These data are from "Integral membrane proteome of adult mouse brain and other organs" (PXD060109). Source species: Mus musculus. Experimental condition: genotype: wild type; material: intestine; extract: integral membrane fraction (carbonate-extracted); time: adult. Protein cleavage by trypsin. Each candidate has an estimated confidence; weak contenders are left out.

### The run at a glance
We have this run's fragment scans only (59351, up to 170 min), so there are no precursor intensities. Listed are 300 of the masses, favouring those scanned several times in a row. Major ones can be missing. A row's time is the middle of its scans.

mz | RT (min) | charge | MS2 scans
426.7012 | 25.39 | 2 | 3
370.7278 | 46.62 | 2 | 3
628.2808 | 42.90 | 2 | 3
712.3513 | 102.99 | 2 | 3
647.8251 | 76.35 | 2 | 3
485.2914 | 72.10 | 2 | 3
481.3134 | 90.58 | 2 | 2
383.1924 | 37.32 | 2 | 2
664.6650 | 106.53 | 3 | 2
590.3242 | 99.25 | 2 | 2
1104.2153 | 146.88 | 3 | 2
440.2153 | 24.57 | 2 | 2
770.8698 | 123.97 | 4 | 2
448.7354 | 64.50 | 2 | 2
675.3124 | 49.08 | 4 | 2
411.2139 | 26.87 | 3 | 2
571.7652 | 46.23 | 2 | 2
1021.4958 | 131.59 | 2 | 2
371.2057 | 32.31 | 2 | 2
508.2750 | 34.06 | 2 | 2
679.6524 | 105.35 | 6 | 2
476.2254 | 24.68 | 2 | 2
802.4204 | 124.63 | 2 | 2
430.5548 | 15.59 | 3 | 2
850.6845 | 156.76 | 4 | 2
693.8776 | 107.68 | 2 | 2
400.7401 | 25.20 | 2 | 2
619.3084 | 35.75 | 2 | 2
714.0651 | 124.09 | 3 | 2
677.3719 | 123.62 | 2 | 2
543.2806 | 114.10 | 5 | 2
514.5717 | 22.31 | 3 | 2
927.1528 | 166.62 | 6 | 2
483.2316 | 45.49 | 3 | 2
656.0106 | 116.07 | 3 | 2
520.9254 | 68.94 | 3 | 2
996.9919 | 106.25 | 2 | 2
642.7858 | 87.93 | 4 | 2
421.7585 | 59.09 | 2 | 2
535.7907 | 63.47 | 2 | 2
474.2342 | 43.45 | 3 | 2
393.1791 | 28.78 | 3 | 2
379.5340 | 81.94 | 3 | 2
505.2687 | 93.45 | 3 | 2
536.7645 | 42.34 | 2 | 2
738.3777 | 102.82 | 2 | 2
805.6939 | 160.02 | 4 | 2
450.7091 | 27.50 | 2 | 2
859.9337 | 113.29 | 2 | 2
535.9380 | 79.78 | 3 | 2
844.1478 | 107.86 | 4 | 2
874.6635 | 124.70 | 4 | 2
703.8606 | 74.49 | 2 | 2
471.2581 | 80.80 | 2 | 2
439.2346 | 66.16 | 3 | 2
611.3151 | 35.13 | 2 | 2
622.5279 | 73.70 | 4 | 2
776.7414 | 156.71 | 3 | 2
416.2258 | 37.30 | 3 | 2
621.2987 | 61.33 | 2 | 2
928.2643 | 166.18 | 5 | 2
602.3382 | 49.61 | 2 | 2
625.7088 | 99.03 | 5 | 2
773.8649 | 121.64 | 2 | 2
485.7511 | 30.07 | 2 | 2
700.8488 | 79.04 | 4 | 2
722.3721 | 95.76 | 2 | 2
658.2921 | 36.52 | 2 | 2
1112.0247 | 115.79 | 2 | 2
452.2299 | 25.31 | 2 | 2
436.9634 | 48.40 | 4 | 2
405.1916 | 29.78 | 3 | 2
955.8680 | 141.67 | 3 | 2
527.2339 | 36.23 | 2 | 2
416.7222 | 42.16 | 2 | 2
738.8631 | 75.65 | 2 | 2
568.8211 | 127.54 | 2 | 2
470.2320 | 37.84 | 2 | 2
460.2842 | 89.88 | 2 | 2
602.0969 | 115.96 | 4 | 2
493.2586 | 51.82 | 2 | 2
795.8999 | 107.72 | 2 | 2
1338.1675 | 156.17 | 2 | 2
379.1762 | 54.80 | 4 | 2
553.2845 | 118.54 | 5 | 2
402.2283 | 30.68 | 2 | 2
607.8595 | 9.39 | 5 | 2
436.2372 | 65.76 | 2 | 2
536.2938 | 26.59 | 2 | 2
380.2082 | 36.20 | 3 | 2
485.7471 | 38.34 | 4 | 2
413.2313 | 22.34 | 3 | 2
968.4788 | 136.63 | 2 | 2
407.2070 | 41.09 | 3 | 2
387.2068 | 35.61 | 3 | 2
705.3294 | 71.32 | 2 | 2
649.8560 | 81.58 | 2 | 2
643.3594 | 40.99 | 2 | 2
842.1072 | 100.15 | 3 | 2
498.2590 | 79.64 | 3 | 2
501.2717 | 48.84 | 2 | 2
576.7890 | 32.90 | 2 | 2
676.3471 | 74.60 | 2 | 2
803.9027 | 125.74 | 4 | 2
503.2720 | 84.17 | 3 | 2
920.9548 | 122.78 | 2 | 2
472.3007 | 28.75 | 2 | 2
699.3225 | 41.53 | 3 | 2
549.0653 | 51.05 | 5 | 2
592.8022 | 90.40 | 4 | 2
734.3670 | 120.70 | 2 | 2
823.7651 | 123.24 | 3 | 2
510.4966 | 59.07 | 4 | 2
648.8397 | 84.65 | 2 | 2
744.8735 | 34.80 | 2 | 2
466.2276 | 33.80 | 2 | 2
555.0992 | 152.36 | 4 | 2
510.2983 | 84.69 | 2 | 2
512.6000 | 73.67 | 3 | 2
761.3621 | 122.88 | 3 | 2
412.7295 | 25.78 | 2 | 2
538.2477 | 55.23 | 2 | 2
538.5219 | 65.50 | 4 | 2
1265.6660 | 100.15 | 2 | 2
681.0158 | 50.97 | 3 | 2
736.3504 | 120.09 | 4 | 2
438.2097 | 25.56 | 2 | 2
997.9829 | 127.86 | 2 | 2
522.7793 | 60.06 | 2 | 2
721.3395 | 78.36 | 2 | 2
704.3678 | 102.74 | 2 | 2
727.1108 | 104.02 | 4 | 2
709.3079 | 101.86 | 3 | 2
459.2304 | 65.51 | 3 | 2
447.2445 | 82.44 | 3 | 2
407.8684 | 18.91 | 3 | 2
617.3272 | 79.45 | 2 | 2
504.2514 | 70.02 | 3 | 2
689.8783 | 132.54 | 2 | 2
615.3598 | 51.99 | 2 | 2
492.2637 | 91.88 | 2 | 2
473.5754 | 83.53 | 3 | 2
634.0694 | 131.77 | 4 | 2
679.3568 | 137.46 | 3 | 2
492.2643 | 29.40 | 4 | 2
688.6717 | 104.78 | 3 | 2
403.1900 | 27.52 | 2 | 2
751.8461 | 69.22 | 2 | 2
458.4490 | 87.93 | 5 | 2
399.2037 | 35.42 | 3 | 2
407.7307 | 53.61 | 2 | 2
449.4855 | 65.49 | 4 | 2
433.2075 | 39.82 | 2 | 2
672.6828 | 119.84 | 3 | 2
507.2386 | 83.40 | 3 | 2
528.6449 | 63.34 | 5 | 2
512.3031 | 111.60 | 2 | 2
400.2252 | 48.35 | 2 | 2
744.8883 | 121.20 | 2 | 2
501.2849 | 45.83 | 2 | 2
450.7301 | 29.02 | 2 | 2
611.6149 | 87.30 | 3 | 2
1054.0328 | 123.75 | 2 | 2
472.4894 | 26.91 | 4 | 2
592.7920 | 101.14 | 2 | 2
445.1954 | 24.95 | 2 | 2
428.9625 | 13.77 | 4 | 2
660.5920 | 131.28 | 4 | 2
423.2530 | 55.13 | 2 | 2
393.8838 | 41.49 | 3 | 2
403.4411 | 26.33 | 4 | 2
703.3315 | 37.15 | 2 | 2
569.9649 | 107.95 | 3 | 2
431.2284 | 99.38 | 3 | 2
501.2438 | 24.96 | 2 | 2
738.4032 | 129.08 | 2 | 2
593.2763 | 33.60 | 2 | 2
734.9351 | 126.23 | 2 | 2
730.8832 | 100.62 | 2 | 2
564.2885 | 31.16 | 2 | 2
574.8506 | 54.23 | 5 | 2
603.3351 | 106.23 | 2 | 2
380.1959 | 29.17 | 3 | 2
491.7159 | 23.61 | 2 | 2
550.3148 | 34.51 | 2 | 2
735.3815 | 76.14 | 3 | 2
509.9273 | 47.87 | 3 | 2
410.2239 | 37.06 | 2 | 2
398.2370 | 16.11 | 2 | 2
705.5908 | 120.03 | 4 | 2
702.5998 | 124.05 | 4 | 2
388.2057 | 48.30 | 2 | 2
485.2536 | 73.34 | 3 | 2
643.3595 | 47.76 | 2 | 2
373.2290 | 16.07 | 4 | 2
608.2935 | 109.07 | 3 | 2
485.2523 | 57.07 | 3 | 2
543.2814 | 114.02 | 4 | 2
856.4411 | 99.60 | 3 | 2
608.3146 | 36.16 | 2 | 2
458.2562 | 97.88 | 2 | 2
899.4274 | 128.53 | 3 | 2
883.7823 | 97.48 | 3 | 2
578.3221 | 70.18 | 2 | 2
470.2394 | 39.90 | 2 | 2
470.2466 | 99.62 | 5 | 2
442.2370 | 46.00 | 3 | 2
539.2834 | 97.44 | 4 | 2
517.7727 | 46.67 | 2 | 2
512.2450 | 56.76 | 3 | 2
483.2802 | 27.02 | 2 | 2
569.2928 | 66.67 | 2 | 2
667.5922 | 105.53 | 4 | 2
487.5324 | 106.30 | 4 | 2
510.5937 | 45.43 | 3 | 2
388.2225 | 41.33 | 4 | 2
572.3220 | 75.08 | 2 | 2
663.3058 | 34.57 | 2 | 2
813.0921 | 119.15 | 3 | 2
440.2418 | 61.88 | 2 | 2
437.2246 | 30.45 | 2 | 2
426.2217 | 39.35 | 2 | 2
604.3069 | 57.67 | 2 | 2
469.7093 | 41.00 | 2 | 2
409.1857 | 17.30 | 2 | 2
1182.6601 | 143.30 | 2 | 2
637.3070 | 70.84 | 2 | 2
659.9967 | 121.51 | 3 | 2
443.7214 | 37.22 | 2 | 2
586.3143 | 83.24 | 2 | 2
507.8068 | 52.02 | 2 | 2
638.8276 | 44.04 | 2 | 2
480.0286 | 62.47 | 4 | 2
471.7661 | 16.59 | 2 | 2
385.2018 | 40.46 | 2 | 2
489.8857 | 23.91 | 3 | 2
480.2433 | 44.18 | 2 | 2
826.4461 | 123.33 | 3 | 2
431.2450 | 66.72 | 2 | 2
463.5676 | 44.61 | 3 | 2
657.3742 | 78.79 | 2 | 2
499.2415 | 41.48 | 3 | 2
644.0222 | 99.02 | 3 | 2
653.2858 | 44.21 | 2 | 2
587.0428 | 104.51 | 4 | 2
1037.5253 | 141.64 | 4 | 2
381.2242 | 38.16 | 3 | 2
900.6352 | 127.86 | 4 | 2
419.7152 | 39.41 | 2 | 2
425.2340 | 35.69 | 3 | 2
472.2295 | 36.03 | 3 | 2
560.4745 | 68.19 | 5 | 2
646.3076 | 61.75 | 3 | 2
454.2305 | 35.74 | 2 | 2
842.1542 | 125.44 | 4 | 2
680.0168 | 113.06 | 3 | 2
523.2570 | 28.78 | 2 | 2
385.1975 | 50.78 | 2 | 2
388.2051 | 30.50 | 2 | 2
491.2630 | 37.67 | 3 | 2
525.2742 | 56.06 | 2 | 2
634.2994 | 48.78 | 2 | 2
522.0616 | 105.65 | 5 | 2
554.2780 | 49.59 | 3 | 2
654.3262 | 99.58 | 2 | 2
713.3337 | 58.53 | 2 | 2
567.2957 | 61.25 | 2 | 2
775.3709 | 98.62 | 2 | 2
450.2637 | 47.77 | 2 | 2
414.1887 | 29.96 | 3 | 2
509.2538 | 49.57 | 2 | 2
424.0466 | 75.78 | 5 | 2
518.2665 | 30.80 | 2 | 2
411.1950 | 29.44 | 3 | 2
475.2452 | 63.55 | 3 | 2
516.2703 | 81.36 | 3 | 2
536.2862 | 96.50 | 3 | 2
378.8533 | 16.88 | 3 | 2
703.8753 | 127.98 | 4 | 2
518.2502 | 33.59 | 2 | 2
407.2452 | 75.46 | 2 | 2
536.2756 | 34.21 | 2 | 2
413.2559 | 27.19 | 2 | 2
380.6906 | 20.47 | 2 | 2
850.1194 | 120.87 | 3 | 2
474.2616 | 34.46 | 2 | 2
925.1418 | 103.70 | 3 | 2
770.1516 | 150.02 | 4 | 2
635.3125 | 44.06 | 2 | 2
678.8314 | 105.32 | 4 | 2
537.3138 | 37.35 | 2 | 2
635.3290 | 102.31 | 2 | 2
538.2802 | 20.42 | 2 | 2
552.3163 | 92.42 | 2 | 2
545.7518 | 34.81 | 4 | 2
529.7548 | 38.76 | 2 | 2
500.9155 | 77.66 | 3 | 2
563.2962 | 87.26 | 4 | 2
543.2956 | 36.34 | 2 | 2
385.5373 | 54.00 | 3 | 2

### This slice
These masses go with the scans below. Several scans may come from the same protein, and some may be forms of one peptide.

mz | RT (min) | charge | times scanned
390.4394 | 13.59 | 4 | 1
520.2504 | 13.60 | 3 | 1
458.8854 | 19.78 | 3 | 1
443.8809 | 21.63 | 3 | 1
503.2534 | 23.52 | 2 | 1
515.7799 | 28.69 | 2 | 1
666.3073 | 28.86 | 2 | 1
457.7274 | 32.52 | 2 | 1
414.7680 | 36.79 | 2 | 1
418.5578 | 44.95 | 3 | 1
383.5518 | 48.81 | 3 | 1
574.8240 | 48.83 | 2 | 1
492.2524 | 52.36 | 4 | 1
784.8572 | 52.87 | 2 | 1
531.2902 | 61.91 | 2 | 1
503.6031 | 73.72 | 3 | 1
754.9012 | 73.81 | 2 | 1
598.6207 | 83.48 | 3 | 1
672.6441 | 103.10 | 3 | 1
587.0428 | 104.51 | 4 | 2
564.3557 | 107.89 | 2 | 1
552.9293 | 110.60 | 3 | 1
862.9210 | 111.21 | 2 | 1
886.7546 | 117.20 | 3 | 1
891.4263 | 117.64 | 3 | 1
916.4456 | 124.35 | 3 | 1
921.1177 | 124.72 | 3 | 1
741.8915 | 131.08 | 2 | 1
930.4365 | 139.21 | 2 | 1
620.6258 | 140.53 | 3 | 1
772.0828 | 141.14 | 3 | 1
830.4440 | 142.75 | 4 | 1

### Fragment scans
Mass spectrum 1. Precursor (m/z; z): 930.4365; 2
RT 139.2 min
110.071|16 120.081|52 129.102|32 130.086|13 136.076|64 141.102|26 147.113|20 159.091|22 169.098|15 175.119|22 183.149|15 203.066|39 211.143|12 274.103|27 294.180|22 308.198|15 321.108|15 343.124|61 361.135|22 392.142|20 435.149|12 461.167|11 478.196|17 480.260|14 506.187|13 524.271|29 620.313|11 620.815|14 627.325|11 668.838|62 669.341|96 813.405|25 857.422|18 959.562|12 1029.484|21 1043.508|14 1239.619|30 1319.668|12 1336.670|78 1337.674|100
Ranked matches: {"SDASYPPITDWFWFK": 0.99}
Fragment assignments: 120.081 = imm F, 129.102 = y1-H2O, 130.086 = y1-NH3, 136.076 = imm Y, 147.113 = y1, 159.091 = imm W, 183.149 = internal-PI-CO, 203.066 = b2, 211.143 = internal-PI, 274.103 = b3, 294.180 = y2, 308.198 = internal-PPI, 343.124 = b4-H2O, 361.135 = b4, 480.260 = y3, 506.187 = b5-H2O, 524.271 = internal-PPITD, 620.313 = y9++, 620.815 = y9++ iso1, 627.325 = y4, 668.838 = y10++, 669.341 = y10++ iso1, 813.405 = y5, 1029.484 = y7, 1239.619 = y9, 1336.670 = y10, 1337.674 = y10 iso1

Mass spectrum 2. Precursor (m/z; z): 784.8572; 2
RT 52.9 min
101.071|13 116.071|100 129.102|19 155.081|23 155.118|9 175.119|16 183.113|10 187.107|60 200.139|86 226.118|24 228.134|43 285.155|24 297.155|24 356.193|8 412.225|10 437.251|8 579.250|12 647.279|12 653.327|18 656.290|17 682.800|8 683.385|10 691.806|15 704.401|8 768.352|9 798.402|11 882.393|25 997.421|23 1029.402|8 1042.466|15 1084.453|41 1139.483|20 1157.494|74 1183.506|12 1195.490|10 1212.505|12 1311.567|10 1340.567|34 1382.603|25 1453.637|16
Ranked matches: {"KPDQTLDEDDPGAAP": 0.99}
Fragment assignments: 101.071 = imm Q, 116.071 = y1, 155.081 = internal-PG, 187.107 = y2, 226.118 = internal-PGA, 297.155 = y4-H2O, 579.250 = b10++, 647.279 = b12-H2O++, 656.290 = b12++, 682.800 = b13-H2O++, 691.806 = b13++, 798.402 = b7, 1042.466 = b9, 1139.483 = b10-H2O, 1157.494 = b10, 1311.567 = b12, 1382.603 = b13, 1453.637 = b14

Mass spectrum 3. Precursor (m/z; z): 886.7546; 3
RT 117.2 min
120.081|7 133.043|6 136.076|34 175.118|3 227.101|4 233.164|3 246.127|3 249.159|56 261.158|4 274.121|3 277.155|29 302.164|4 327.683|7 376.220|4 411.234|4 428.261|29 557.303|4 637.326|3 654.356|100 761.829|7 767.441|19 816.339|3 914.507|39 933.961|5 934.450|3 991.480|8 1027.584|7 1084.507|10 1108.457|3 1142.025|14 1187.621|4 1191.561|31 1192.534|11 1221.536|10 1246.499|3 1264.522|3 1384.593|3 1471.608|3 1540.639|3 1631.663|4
Ranked matches: {"YIVDADDRSGEYSC[Carbamidomethyl]IFLPEPVGR": 0.99}
Fragment assignments: 120.081 = imm F, 133.043 = imm C(cam), 136.076 = imm Y, 175.118 = y1, 227.101 = internal-PE, 233.164 = internal-IF-CO, 246.127 = internal-C[Carbamidomethyl]I-CO, 249.159 = a2, 261.158 = internal-IF, 274.121 = internal-C[Carbamidomethyl]I, 277.155 = b2, 327.683 = y6++, 376.220 = b3, 411.234 = y4-NH3, 428.261 = y4, 557.303 = y5, 637.326 = y6-NH3, 654.356 = y6, 767.441 = y7, 816.339 = b14++, 914.507 = y8, 933.961 = y16++, 991.480 = y17++, 1027.584 = y9, 1084.507 = y19++, 1142.025 = y20++, 1187.621 = y10, 1191.561 = y21++, 1221.536 = b11, 1384.593 = b12, 1631.663 = b14

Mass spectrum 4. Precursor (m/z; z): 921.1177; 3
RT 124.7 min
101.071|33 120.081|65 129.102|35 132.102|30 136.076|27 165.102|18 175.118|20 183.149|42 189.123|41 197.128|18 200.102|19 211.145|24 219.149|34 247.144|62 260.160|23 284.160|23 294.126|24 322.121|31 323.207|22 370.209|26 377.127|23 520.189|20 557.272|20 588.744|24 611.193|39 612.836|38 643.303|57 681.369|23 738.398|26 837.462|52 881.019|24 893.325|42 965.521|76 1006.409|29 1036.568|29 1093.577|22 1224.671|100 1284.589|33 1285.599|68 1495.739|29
Ranked matches: {"FC[Propionamide]C[Carbamidomethyl]EPAGGLTSLTEPPKGPGFGVQAGL": 0.40, "anything else": 0.60}
Fragment assignments: 101.071 = imm Q, 120.081 = imm F, 132.102 = y1, 189.123 = y2, 260.160 = y3, 294.126 = a2, 322.121 = b2, 323.207 = internal-PPK, 370.209 = y4-H2O, 611.193 = b4, 612.836 = y13++, 893.325 = b8, 1006.409 = b9, 1224.671 = y13

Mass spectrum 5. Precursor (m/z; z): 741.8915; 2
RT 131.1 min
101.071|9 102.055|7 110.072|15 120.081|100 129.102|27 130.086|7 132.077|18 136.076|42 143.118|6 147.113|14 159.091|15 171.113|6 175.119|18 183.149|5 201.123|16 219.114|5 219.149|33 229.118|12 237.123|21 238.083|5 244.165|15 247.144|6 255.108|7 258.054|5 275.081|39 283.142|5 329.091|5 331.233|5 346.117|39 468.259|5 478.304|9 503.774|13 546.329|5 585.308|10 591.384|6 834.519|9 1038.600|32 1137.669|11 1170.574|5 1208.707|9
Ranked matches: {"NC[Carbamidomethyl]AVGFSGVLFALK": 0.99}
Fragment assignments: 120.081 = imm F, 129.102 = y1-H2O, 130.086 = y1-NH3, 143.118 = internal-AV-CO, 147.113 = y1, 171.113 = internal-AV, 219.114 = internal-FA, 258.054 = b2-NH3, 275.081 = b2, 329.091 = b3-NH3, 331.233 = y3, 346.117 = b3, 478.304 = y4, 591.384 = y5, 834.519 = y8, 1038.600 = y10, 1137.669 = y11, 1208.707 = y12

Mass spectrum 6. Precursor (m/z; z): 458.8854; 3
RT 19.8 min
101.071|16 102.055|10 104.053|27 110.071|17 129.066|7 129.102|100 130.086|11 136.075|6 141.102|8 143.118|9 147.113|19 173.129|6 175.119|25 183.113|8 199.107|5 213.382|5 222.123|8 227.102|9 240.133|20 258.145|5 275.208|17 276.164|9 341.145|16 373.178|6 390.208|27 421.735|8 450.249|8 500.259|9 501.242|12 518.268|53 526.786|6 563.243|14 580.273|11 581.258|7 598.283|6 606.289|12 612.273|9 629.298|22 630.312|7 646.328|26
Ranked matches: {"EKPENMQQNTR": 0.99}
Fragment assignments: 101.071 = imm Q, 102.055 = a1, 104.053 = imm M, 175.119 = y1, 199.107 = internal-PE-CO, 227.102 = internal-PE, 240.133 = b2-H2O, 258.145 = b2, 276.164 = y2, 341.145 = internal-PEN, 373.178 = y3-NH3, 390.208 = y3, 500.259 = y4-H2O, 501.242 = y4-NH3, 518.268 = y4, 580.273 = b5-H2O, 581.258 = b5-NH3, 598.283 = b5, 629.298 = y5-NH3, 646.328 = y5

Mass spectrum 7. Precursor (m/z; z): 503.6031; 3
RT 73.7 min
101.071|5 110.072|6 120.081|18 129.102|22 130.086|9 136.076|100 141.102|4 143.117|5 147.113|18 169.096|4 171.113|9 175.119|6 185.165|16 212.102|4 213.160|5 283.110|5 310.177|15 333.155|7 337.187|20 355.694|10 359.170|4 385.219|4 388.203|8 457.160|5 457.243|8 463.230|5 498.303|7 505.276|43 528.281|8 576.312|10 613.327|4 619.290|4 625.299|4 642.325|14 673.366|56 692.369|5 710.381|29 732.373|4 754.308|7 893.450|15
Ranked matches: {"VLQEDTLPDLHTK": 0.99}
Fragment assignments: 101.071 = imm Q, 110.072 = imm H, 129.102 = y1-H2O, 130.086 = y1-NH3, 147.113 = y1, 185.165 = a2, 213.160 = b2, 355.694 = y6++, 385.219 = y3, 463.230 = internal-PDLH, 498.303 = y4, 613.327 = y5, 692.369 = y6-H2O, 710.381 = y6
Likely also present: M[Oxidation]YKEEGLNAFYK (3+), giving 310.177 = y2, 457.243 = y3, 528.281 = y4, 642.325 = y5, 754.308 = b6

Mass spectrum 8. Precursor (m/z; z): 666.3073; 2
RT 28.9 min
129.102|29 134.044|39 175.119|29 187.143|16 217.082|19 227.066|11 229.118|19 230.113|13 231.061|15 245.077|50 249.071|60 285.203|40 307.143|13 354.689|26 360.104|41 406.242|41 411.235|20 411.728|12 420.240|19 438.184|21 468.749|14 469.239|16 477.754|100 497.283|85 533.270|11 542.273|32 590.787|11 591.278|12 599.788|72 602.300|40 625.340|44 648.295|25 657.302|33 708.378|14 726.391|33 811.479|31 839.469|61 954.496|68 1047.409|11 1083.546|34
Ranked matches: {"RKPDQTLDEDD": 0.99}
Fragment assignments: 134.044 = y1, 217.082 = internal-DE-CO, 227.066 = internal-DE-H2O, 229.118 = internal-LD, 230.113 = internal-QT, 231.061 = y2-H2O, 245.077 = internal-DE, 249.071 = y2, 285.203 = b2, 354.689 = b6-H2O++, 360.104 = y3-H2O, 411.235 = b7-H2O++, 411.728 = b7-NH3++, 420.240 = b7++, 468.749 = b8-H2O++, 469.239 = b8-NH3++, 477.754 = b8++, 497.283 = b4, 533.270 = b9-H2O++, 542.273 = b9++, 590.787 = b10-H2O++, 591.278 = b10-NH3++, 599.788 = b10++, 625.340 = b5, 657.302 = precursor-H2O++, 708.378 = b6-H2O, 726.391 = b6, 811.479 = a7, 839.469 = b7, 954.496 = b8, 1047.409 = y9, 1083.546 = b9

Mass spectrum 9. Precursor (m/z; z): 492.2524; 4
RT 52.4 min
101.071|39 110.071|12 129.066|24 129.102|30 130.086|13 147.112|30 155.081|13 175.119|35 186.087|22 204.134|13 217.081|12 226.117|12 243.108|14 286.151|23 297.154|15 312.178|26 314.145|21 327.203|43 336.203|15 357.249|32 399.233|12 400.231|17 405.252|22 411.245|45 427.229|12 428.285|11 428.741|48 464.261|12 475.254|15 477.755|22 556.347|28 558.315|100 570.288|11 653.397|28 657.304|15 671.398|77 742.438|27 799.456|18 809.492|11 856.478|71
Ranked matches: {"RKPDQTLDEDDPGAAPLK": 0.90}
Fragment assignments: 101.071 = imm Q, 129.102 = y1-H2O, 130.086 = y1-NH3, 147.112 = y1, 226.117 = internal-PGA, 297.154 = internal-PGAA, 327.203 = y7++, 357.249 = y3, 428.285 = y4, 477.755 = b8++, 556.347 = y6, 653.397 = y7, 657.304 = b11++

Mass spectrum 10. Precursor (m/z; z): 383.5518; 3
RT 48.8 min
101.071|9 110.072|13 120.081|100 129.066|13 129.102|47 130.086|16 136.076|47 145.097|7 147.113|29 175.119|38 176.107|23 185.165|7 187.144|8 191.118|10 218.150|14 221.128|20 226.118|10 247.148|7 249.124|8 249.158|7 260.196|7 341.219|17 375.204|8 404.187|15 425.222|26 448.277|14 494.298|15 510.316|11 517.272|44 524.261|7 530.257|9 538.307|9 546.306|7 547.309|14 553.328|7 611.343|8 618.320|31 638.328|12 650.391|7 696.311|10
Ranked matches: {"RPGNIYSTLK": 0.99}
Fragment assignments: 129.102 = y1-H2O, 130.086 = y1-NH3, 136.076 = imm Y, 147.113 = y1, 260.196 = y2, 425.222 = b4, 448.277 = y4, 510.316 = a5, 538.307 = b5, 611.343 = y5

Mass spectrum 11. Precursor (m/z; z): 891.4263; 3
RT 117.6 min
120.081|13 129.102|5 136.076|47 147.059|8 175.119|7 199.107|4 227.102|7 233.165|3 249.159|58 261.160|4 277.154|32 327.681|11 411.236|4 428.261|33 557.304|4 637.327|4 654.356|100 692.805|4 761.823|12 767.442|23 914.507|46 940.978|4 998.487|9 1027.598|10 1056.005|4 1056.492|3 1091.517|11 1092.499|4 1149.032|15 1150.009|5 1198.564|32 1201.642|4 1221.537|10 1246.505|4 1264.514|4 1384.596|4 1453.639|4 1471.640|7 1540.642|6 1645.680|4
Against scan 3, the neutral mass is about 14.02 Da heavier. Recurring here: scan 3's y1, y4, y5, y6, y6++, y7, y8 and y9. Moved by the same mass, divided by the ion's charge: that scan's b14 to 1645.680, y10 to 1201.642, y16++ to 940.978, y17++ to 998.487, y19++ to 1091.517.
Ranked matches: {"YIVDADDRSGEYSC[Propionamide]IFLPEPVGR": 0.90}
Fragment assignments: 120.081 = imm F, 136.076 = imm Y, 175.119 = y1, 199.107 = internal-PE-CO, 227.102 = internal-PE, 233.165 = internal-IF-CO, 249.159 = a2, 261.160 = internal-IF, 277.154 = b2, 327.681 = y6++, 411.236 = y4-NH3, 428.261 = y4, 557.304 = y5, 637.327 = y6-NH3, 654.356 = y6, 692.805 = b12++, 767.442 = y7, 914.507 = y8, 940.978 = y16++, 998.487 = y17++, 1027.598 = y9, 1056.005 = y18++, 1091.517 = y19++, 1092.499 = b10, 1149.032 = y20++, 1198.564 = y21++, 1201.642 = y10, 1221.537 = b11, 1384.596 = b12, 1453.639 = b13-H2O, 1471.640 = b13, 1645.680 = b14

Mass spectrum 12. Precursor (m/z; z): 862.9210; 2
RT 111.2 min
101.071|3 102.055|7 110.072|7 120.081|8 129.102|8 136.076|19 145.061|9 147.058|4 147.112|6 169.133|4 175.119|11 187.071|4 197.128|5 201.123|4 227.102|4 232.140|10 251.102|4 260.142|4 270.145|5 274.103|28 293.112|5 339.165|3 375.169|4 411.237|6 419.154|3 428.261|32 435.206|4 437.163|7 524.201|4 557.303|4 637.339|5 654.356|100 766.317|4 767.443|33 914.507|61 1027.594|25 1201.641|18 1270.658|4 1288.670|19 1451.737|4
Against scan 11, this peptide measures about 947.43 Da lighter. The peaks in common include that scan's y1, y4, y5, y6, y7, y8, y9 and y10. Moved by the same mass: that scan's b11 to 274.103 (b3 here), b12 to 437.163 (b4 here), b13 to 524.201 (b5 here).
Ranked matches: {"SGEYSC[Propionamide]IFLPEPVGR": 0.90}
Fragment assignments: 102.055 = imm E, 120.081 = imm F, 136.076 = imm Y, 145.061 = b2, 169.133 = internal-PV-CO, 175.119 = y1, 187.071 = internal-GE, 197.128 = internal-PV, 227.102 = internal-PE, 232.140 = y2, 251.102 = internal-YS, 274.103 = b3, 293.112 = internal-EY, 375.169 = internal-SC[Propionamide]I, 411.237 = y4-NH3, 419.154 = b4-H2O, 428.261 = y4, 435.206 = internal-C[Propionamide]IF, 437.163 = b4, 524.201 = b5, 557.303 = y5, 654.356 = y6, 767.443 = y7, 914.507 = y8, 1027.594 = y9, 1201.641 = y10, 1270.658 = y11-H2O, 1288.670 = y11, 1451.737 = y12

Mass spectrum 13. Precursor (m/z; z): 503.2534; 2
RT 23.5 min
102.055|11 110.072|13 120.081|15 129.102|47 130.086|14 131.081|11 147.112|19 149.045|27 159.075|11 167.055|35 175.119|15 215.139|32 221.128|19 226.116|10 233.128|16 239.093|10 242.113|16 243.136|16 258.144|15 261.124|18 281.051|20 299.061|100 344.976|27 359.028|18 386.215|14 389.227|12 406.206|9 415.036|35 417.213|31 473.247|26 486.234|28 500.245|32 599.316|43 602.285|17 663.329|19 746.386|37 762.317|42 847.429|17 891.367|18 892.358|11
Ranked matches: {"ASTFVSHEK": 0.99}
Fragment assignments: 102.055 = imm E, 110.072 = imm H, 120.081 = imm F, 129.102 = y1-H2O, 130.086 = y1-NH3, 131.081 = a2, 147.112 = y1, 159.075 = b2, 242.113 = b3-H2O, 258.144 = y2-H2O, 500.245 = y4, 599.316 = y5, 746.386 = y6, 847.429 = y7
Likely also present: IEC[Carbamidomethyl]ESPNR (2+), giving 175.119 = y1, 386.215 = y3, 473.247 = y4, 602.285 = y5, 762.317 = y6

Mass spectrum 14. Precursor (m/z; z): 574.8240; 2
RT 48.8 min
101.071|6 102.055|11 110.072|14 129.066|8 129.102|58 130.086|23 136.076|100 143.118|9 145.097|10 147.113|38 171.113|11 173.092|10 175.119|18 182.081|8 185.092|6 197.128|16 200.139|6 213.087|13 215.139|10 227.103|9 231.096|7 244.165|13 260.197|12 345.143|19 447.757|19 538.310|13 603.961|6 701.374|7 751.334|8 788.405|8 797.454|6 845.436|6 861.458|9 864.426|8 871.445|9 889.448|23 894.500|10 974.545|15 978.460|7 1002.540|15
The same neutral mass as scan 10, in a different charge state and at about the same time. Shared peaks include scan 10's b5, y1 and y2.
Ranked matches: {"RPGNIYSTLK": 0.99}
Fragment assignments: 129.102 = y1-H2O, 130.086 = y1-NH3, 136.076 = imm Y, 147.113 = y1, 197.128 = internal-TL-H2O, 215.139 = internal-TL, 260.197 = y2, 538.310 = b5, 701.374 = b6, 788.405 = b7, 861.458 = a8, 871.445 = b8-H2O, 889.448 = b8, 974.545 = a9, 1002.540 = b9

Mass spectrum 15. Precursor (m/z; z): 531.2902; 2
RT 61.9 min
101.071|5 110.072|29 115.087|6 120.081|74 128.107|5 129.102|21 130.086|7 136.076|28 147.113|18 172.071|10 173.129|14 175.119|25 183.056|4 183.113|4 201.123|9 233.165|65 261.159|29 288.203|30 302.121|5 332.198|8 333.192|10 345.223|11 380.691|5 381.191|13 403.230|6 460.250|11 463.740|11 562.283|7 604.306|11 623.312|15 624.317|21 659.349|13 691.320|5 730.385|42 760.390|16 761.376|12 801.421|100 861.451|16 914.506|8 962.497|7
Ranked matches: {"FLAAQQDLR": 0.99}
Fragment assignments: 101.071 = imm Q, 120.081 = imm F, 175.119 = y1, 233.165 = a2, 261.159 = b2, 288.203 = y2, 332.198 = b3, 403.230 = b4, 659.349 = b6, 730.385 = y6, 801.421 = y7, 914.506 = y8

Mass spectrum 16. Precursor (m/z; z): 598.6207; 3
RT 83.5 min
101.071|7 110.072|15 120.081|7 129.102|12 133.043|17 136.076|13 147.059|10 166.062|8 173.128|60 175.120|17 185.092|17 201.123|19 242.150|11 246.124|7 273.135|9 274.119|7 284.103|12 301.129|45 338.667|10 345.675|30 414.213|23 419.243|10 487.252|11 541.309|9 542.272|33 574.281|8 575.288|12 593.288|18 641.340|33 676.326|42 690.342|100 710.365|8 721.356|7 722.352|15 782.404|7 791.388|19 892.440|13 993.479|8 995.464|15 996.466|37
Ranked matches: {"YHIQVC[Carbamidomethyl]TTTPC[Propionamide]MLR": 0.90}
Fragment assignments: 101.071 = imm Q, 110.072 = imm H, 133.043 = imm C(cam), 136.076 = imm Y, 175.120 = y1, 242.150 = internal-IQ, 273.135 = a2, 301.129 = b2, 345.675 = y5++, 414.213 = b3, 419.243 = y3, 542.272 = b4, 593.288 = y4, 641.340 = b5, 690.342 = y5, 791.388 = y6, 892.440 = y7, 993.479 = y8

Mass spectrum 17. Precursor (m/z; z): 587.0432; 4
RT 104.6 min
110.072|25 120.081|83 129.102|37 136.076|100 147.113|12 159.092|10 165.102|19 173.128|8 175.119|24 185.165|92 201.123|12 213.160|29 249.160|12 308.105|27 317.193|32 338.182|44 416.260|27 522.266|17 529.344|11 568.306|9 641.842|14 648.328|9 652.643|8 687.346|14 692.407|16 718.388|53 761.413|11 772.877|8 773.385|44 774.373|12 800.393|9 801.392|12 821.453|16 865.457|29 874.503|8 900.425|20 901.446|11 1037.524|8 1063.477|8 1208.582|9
Ranked matches: {"YLLHEEDYFGEKEYLVAAR": 0.99}
Fragment assignments: 110.072 = imm H, 120.081 = imm F, 136.076 = imm Y, 175.119 = y1, 185.165 = internal-LV-CO, 213.160 = internal-LV, 249.160 = a2, 317.193 = y3, 416.260 = y4, 529.344 = y5, 568.306 = y10++, 641.842 = y11++, 652.643 = y16+++, 692.407 = y6, 821.453 = y7, 900.425 = b7, 1063.477 = b8

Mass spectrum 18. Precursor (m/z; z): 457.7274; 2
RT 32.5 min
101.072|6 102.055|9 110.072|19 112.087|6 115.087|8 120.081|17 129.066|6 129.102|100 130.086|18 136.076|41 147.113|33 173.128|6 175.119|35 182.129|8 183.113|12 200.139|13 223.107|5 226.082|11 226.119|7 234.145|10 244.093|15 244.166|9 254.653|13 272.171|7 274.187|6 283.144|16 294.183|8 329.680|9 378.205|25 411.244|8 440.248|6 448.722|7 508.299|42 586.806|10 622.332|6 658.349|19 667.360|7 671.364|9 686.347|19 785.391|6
Ranked matches: {"ENYPHVR": 0.99}
Fragment assignments: 102.055 = a1, 110.072 = imm H, 112.087 = imm R-NH3, 136.076 = imm Y, 175.119 = y1, 226.082 = b2-H2O, 244.093 = b2, 254.653 = y4++, 274.187 = y2, 411.244 = y3, 448.722 = precursor-H2O++, 508.299 = y4, 671.364 = y5

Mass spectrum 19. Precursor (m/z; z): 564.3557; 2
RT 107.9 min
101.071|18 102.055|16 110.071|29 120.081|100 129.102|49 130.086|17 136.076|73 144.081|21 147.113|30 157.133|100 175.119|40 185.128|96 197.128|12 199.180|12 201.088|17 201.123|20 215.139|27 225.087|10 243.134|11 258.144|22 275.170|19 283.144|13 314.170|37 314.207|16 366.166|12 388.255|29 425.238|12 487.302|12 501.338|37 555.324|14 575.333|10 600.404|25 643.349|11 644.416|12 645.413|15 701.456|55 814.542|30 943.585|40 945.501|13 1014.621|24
Ranked matches: {"LAELTVLLQK": 0.99}
Fragment assignments: 101.071 = imm Q, 102.055 = imm E, 129.102 = y1-H2O, 130.086 = y1-NH3, 147.113 = y1, 157.133 = a2, 185.128 = b2, 197.128 = internal-LT-H2O, 201.088 = internal-AE, 201.123 = internal-TV, 215.139 = internal-LT, 243.134 = internal-EL, 258.144 = y2-NH3, 275.170 = y2, 314.170 = b3, 314.207 = internal-LTV, 388.255 = y3, 501.338 = y4, 600.404 = y5, 701.456 = y6, 814.542 = y7, 943.585 = y8, 1014.621 = y9

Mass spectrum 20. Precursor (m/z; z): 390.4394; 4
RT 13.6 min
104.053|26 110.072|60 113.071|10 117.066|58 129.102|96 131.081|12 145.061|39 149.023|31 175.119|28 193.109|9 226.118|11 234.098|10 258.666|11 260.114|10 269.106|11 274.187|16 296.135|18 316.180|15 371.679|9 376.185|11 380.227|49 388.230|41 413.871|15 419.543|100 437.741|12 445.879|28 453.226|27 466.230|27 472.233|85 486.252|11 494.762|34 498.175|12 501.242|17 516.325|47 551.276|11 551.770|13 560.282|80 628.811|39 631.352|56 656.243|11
Ranked matches: {"GSGTHMNDKDKNVR": 0.99}
Fragment assignments: 104.053 = imm M, 110.072 = imm H, 117.066 = a2, 145.061 = b2, 175.119 = y1, 258.666 = y4++, 269.106 = internal-HM, 274.187 = y2, 296.135 = internal-GTH, 316.180 = y5++, 376.185 = y13++++, 380.227 = y6++, 388.230 = y3, 419.543 = y10+++, 437.741 = y7++, 453.226 = y11+++, 472.233 = y12+++, 486.252 = y8-NH3++, 494.762 = y8++, 498.175 = internal-HMND, 501.242 = y13+++, 516.325 = y4, 551.276 = y9-H2O++, 551.770 = y9-NH3++, 560.282 = y9++, 628.811 = y10++, 631.352 = y5

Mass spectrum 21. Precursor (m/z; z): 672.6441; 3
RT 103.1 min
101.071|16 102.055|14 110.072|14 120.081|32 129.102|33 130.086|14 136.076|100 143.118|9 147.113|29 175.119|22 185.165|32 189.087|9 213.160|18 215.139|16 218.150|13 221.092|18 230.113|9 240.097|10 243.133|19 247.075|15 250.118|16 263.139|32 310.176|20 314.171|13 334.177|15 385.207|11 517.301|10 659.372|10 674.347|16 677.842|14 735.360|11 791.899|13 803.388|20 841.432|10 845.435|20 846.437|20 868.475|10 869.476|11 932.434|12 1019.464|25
Ranked matches: {"NYDVYTAGLSEEEQLER": 0.90}
Fragment assignments: 101.071 = imm Q, 102.055 = imm E, 136.076 = imm Y, 175.119 = y1, 230.113 = internal-TAG, 250.118 = a2, 674.347 = y5, 803.388 = y6, 932.434 = y7, 1019.464 = y8

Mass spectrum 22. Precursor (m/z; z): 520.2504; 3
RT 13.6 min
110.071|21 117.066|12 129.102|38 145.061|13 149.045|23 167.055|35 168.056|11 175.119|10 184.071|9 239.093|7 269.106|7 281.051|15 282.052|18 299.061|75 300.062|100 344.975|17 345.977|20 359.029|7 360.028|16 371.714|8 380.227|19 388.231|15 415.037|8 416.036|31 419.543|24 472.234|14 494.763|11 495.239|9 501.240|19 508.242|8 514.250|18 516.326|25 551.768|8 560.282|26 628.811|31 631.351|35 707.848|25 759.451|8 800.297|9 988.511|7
The same neutral mass as scan 20, at another charge and at about the same time. The peaks in common include scan 20's y4, y5, y6++, y8++, y9++, y10++, y12+++ and y13+++.
Ranked matches: {"GSGTHMNDKDKNVR": 0.99}
Fragment assignments: 110.071 = imm H, 117.066 = a2, 145.061 = b2, 175.119 = y1, 184.071 = b3-H2O, 371.714 = y6-NH3++, 380.227 = y6++, 388.231 = y3, 472.234 = y12+++, 494.763 = y8++, 501.240 = y13+++, 514.250 = precursor-H2O+++, 516.326 = y4, 551.768 = y9-NH3++, 560.282 = y9++, 628.811 = y10++, 631.351 = y5, 707.848 = y12++, 759.451 = y6, 800.297 = b8, 988.511 = y8

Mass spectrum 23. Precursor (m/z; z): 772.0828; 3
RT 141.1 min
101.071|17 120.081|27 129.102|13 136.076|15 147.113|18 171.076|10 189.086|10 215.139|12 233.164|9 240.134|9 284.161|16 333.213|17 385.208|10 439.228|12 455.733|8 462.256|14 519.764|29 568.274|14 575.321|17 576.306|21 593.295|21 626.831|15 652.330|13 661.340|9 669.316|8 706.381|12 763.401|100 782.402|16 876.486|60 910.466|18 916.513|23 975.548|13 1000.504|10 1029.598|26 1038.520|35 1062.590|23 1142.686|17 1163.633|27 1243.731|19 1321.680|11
Ranked matches: {"[Gln->pyro-Glu]-QKAQETLQQLTSVLGLMESVK": 0.99}
Fragment assignments: 101.071 = imm Q, 129.102 = y1-H2O, 147.113 = y1, 215.139 = internal-TL, 240.134 = b2, 333.213 = y3, 439.228 = b4, 455.733 = b8++, 462.256 = y4, 519.764 = b9++, 568.274 = b5, 576.306 = b10++, 593.295 = y5, 626.831 = b11++, 661.340 = b12-H2O++, 669.316 = b6, 706.381 = y6, 763.401 = y7, 782.402 = b7, 876.486 = y8, 910.466 = b8, 975.548 = y9, 1038.520 = b9, 1062.590 = y10, 1163.633 = y11, 1321.680 = b12-H2O
Likely also present: TSLTLLDLIWLEK (2+), giving 189.086 = b2, 575.321 = y4, 916.513 = y7, 1029.598 = y8, 1142.686 = y9, 1243.731 = y10

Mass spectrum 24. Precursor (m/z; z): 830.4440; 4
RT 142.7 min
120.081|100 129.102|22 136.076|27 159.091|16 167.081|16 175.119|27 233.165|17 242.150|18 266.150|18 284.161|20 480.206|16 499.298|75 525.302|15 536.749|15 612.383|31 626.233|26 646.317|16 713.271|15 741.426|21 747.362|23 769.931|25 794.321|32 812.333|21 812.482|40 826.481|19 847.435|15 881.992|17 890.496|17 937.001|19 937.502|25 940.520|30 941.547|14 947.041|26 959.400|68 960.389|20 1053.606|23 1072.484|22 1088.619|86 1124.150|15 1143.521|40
Ranked matches: {"DC[Carbamidomethyl]HNVSVFLAPSVLQLLEDKLQAELPVGAR": 0.99}
Fragment assignments: 120.081 = imm F, 175.119 = y1, 242.150 = internal-LQ, 266.150 = internal-PSV-H2O, 284.161 = internal-PSV, 480.206 = b8++, 499.298 = y5, 525.302 = internal-PSVLQ, 536.749 = b9++, 612.383 = y6, 626.233 = b5, 713.271 = b6, 741.426 = y7, 769.931 = y14++, 794.321 = b7-H2O, 812.333 = b7, 826.481 = y15++, 881.992 = y16-NH3++, 890.496 = y16++, 940.520 = y9, 947.041 = y17++, 959.400 = b8, 1053.606 = y10, 1072.484 = b9, 1088.619 = y20++, 1124.150 = y21++, 1143.521 = b10

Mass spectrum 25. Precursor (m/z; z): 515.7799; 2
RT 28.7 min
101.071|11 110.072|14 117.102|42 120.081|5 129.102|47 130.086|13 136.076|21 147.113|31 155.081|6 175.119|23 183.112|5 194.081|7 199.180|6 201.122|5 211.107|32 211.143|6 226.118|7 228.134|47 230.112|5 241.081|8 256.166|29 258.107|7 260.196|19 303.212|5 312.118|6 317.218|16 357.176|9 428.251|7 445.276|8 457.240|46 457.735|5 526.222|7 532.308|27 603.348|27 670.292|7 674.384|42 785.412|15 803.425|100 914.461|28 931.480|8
Ranked matches: {"VQEAASQGLK": 0.99}
Fragment assignments: 101.071 = imm Q, 129.102 = y1-H2O, 130.086 = y1-NH3, 147.113 = y1, 211.107 = b2-NH3, 228.134 = b2, 230.112 = internal-AAS, 258.107 = internal-QE, 260.196 = y2, 317.218 = y3, 357.176 = b3, 428.251 = y4-NH3, 445.276 = y4, 457.240 = y9-H2O++, 457.735 = y9-NH3++, 532.308 = y5, 603.348 = y6, 674.384 = y7, 785.412 = y8-H2O, 803.425 = y8, 914.461 = y9-NH3, 931.480 = y9

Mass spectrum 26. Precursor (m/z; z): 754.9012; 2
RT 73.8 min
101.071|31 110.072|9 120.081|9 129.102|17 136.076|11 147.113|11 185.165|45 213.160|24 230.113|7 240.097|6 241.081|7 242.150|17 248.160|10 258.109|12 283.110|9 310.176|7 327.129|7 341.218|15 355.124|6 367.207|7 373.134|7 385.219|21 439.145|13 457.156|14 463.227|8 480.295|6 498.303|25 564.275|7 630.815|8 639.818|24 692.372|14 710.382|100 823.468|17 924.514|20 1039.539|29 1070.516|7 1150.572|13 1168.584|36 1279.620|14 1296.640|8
Same neutral mass as scan 7, at another charge and at about the same time. Recurring here: scan 7's b2, y1, y3, y4 and y6.
Ranked matches: {"VLQEDTLPDLHTK": 0.99}
Fragment assignments: 101.071 = imm Q, 110.072 = imm H, 129.102 = y1-H2O, 147.113 = y1, 185.165 = a2, 213.160 = b2, 230.113 = internal-QE-CO, 240.097 = internal-QE-H2O, 242.150 = internal-LQ, 248.160 = y2, 258.109 = internal-QE, 341.218 = b3, 355.124 = internal-QED-H2O, 367.207 = y3-H2O, 373.134 = internal-QED, 385.219 = y3, 463.227 = internal-PDLH, 480.295 = y4-H2O, 498.303 = y4, 564.275 = internal-PDLHT, 639.818 = y11-H2O++, 692.372 = y6-H2O, 710.382 = y6, 823.468 = y7, 924.514 = y8, 1039.539 = y9, 1150.572 = y10-H2O, 1168.584 = y10, 1279.620 = y11-NH3, 1296.640 = y11

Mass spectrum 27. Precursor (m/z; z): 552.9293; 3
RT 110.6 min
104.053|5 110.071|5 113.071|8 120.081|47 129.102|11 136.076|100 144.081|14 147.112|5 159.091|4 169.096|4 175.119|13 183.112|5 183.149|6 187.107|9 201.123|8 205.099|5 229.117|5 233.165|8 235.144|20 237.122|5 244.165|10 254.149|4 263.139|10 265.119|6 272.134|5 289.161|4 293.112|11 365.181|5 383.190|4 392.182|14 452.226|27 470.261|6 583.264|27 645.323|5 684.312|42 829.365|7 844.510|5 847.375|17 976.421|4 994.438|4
Ranked matches: {"VYEVATFYTMYNR": 0.99}
Fragment assignments: 104.053 = imm M, 120.081 = imm F, 136.076 = imm Y, 175.119 = y1, 201.123 = internal-EV-CO, 229.117 = internal-EV, 235.144 = a2, 237.122 = internal-YT-CO, 263.139 = b2, 265.119 = internal-YT, 272.134 = y2-NH3, 289.161 = y2, 293.112 = internal-YE, 392.182 = b3, 452.226 = y3, 583.264 = y4, 645.323 = b6-H2O, 684.312 = y5, 829.365 = y6-H2O, 847.375 = y6, 976.421 = y7-H2O, 994.438 = y7

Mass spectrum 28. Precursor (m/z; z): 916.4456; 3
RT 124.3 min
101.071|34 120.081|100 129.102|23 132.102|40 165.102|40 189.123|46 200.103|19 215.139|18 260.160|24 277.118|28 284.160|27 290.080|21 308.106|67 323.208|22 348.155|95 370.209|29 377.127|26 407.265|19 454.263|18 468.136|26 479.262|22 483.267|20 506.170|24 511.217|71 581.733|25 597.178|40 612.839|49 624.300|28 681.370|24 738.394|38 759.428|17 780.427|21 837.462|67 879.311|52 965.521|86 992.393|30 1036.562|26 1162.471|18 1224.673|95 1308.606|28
Ranked matches: {"FC[Carbamidomethyl]C[Carbamidomethyl]EPAGGLTSLTEPPKGPGFGVQAGL": 0.90}
Fragment assignments: 101.071 = imm Q, 120.081 = imm F, 132.102 = y1, 189.123 = y2, 200.103 = internal-QA, 215.139 = internal-LT, 260.160 = y3, 290.080 = internal-C[Carbamidomethyl]E, 308.106 = b2, 323.208 = internal-PPK, 370.209 = y4-H2O, 468.136 = b3, 597.178 = b4, 612.839 = y13++, 879.311 = b8, 992.393 = b9, 1162.471 = b11-H2O, 1224.673 = y13, 1308.606 = b26++

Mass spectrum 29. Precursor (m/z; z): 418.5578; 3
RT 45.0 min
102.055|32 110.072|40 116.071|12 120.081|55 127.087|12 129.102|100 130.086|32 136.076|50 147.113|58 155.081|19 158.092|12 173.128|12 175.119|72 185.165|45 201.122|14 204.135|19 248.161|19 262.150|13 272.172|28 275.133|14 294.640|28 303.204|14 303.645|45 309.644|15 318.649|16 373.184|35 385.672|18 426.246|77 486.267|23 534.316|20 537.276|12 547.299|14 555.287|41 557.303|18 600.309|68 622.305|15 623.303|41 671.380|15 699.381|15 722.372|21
Ranked matches: {"RSEINVEGPPR": 0.99}
Fragment assignments: 102.055 = imm E, 158.092 = y1-NH3, 175.119 = y1, 272.172 = y2, 373.184 = b3, 426.246 = y4, 486.267 = b4, 537.276 = y5-H2O, 555.287 = y5, 600.309 = b5, 671.380 = a6, 699.381 = b6

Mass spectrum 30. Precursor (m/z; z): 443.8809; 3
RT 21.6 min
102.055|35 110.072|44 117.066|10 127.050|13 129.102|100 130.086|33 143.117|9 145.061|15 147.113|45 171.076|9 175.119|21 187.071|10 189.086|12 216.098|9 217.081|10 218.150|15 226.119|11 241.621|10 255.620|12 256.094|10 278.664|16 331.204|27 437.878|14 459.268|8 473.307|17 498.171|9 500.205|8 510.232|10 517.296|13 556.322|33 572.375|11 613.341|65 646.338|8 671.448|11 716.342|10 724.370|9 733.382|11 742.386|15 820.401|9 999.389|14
Ranked matches: {"KS[Formyl]EHSSEGELAK": 0.45, "[Formyl]-KSEHSSEGELAK": 0.35, "K[Formyl]SEHSSEGELAK": 0.05}
Too few site-determining ions to place the modification firmly.
Fragment assignments, taking the likeliest candidate: 102.055 = imm E, 110.072 = imm H, 129.102 = y1-H2O, 130.086 = y1-NH3, 147.113 = y1, 218.150 = y2, 226.119 = b2-H2O, 255.620 = b4++, 437.878 = precursor-H2O+++, 500.205 = b9++, 510.232 = b4, 517.296 = y5, 646.338 = y6, 716.342 = y7-NH3, 733.382 = y7, 820.401 = y8, 999.389 = b9

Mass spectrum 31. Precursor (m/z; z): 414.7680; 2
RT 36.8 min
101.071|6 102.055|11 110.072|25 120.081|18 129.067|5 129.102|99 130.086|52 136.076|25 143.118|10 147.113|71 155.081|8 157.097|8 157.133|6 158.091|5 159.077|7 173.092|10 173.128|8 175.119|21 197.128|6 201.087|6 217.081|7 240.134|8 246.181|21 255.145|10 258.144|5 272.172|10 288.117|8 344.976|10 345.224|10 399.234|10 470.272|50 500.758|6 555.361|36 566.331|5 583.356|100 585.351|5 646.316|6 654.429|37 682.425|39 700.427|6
Ranked matches: {"RIEAIVK": 0.75, "anything else": 0.25}
Fragment assignments: 102.055 = imm E, 129.102 = y1-H2O, 130.086 = y1-NH3, 147.113 = y1, 173.092 = internal-EA-CO, 201.087 = internal-EA, 246.181 = y2, 399.234 = b3, 470.272 = b4, 555.361 = a5, 566.331 = b5-NH3, 583.356 = b5, 654.429 = a6, 682.425 = b6

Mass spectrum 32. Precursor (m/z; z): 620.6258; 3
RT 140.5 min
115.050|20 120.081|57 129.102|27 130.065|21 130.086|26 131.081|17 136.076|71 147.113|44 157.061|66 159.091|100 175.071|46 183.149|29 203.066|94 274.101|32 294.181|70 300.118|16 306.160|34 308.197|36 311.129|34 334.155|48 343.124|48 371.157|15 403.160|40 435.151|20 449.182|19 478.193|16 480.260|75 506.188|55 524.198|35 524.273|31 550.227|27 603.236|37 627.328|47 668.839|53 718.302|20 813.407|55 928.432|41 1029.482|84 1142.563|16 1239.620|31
Same neutral mass as scan 1, in a different charge state. The peaks in common include scan 1's y1, y2, y3, y4, y5, y7, y9 and y10++.
Ranked matches: {"SDASYPPITDWFWFK": 0.99}
Fragment assignments: 120.081 = imm F, 129.102 = y1-H2O, 130.086 = y1-NH3, 136.076 = imm Y, 147.113 = y1, 159.091 = imm W, 175.071 = a2, 203.066 = b2, 274.101 = b3, 294.181 = y2, 306.160 = internal-WF-CO, 308.197 = internal-PPI, 334.155 = internal-WF, 343.124 = b4-H2O, 403.160 = internal-TDW, 449.182 = internal-DWF, 480.260 = y3, 506.188 = b5-H2O, 524.198 = b5, 524.273 = internal-PPITD, 550.227 = internal-TDWF, 603.236 = b6-H2O, 627.328 = y4, 668.839 = y10++, 718.302 = b7, 813.407 = y5, 928.432 = y6, 1029.482 = y7, 1142.563 = y8, 1239.620 = y9

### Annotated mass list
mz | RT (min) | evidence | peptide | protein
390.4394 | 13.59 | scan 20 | GSGTHMNDKDKNVR | Bsg
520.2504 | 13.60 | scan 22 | GSGTHMNDKDKNVR | Bsg
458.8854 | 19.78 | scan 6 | EKPENMQQNTR | Pvr
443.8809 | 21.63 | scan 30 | KS[Formyl]EHSSEGELAK (site uncertain) | Bsg
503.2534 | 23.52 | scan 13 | ASTFVSHEK | Letmd1
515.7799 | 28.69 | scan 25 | VQEAASQGLK | Rftn1
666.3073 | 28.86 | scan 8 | RKPDQTLDEDD | Bsg
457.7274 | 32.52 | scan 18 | ENYPHVR | Plin3
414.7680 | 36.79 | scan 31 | RIEAIVK (uncertain) | Ndufv2, if the peptide is right
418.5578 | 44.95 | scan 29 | RSEINVEGPPR | Bsg
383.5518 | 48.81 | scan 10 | RPGNIYSTLK | Rftn1
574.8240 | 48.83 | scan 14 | RPGNIYSTLK | Rftn1
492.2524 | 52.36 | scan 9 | RKPDQTLDEDDPGAAPLK | Bsg
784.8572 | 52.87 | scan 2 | KPDQTLDEDDPGAAP | Bsg
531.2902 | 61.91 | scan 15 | FLAAQQDLR | Pvr
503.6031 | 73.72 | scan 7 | VLQEDTLPDLHTK | Bsg
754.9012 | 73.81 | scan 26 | VLQEDTLPDLHTK | Bsg
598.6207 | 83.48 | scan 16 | YHIQVC[Carbamidomethyl]TTTPC[Propionamide]MLR | Ndufv2
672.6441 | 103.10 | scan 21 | NYDVYTAGLSEEEQLER | Rhbdd1
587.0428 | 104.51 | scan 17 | YLLHEEDYFGEKEYLVAAR | Gnpat
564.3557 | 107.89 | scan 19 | LAELTVLLQK | Sun1
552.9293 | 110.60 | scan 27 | VYEVATFYTMYNR | Ndufv2
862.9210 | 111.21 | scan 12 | SGEYSC[Propionamide]IFLPEPVGR | Bsg
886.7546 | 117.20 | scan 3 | YIVDADDRSGEYSC[Carbamidomethyl]IFLPEPVGR | Bsg
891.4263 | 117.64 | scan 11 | YIVDADDRSGEYSC[Propionamide]IFLPEPVGR | Bsg
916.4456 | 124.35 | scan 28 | FC[Carbamidomethyl]C[Carbamidomethyl]EPAGGLTSLTEPPKGPGFGVQAGL | Ndufv2
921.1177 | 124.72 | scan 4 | FC[Propionamide]C[Carbamidomethyl]EPAGGLTSLTEPPKGPGFGVQAGL (only a guess) | Ndufv2, if the peptide is right
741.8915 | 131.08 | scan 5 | NC[Carbamidomethyl]AVGFSGVLFALK | Rhbdd1
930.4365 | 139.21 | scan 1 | SDASYPPITDWFWFK | Bsg
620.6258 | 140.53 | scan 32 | SDASYPPITDWFWFK | Bsg
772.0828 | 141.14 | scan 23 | [Gln->pyro-Glu]-QKAQETLQQLTSVLGLMESVK | Plin3
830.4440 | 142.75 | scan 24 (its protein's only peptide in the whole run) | DC[Carbamidomethyl]HNVSVFLAPSVLQLLEDKLQAELPVGAR | Antkmt (rests on one peptide)

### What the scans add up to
- Scans 1, 2, 3, 7, 8, 9, 11, 12, 20, 22, 26, 29, 30 and 32: 10 peptides of Basigin (Bsg, P18572). These scans cover residues 177-222, 228-239, 244-258 and 353-384 of its 389 residues.
- Scans 5 and 21: 2 peptides of Rhomboid-related protein 4 (Rhbdd1, Q8BHC7). These scans cover residues 138-151 and 260-276 of its 315 residues.
- Scans 6 and 15: 2 peptides of Cd155 (Pvr, Q91WP1). These scans cover residues 96-104 and 335-345 of its 408 residues.
- Scans 10, 14 and 25: 2 peptides of Raftlin (Rftn1, Q6A0D4). These scans cover residues 15-24 and 148-157 of its 554 residues.
- Scans 16, 27 and 28: 3 peptides of NADH dehydrogenase [ubiquinone] flavoprotein 2, mitochondrial (Ndufv2, Q9D6J6). These scans cover residues 111-123, 129-142 and 222-248 of its 248 residues. Scans 4 and 31 may belong here too.
- Scans 18 and 23: 2 peptides of Perilipin-3 (Plin3, Q9DBG5). These scans cover residues 51-57 and 267-287 of its 437 residues.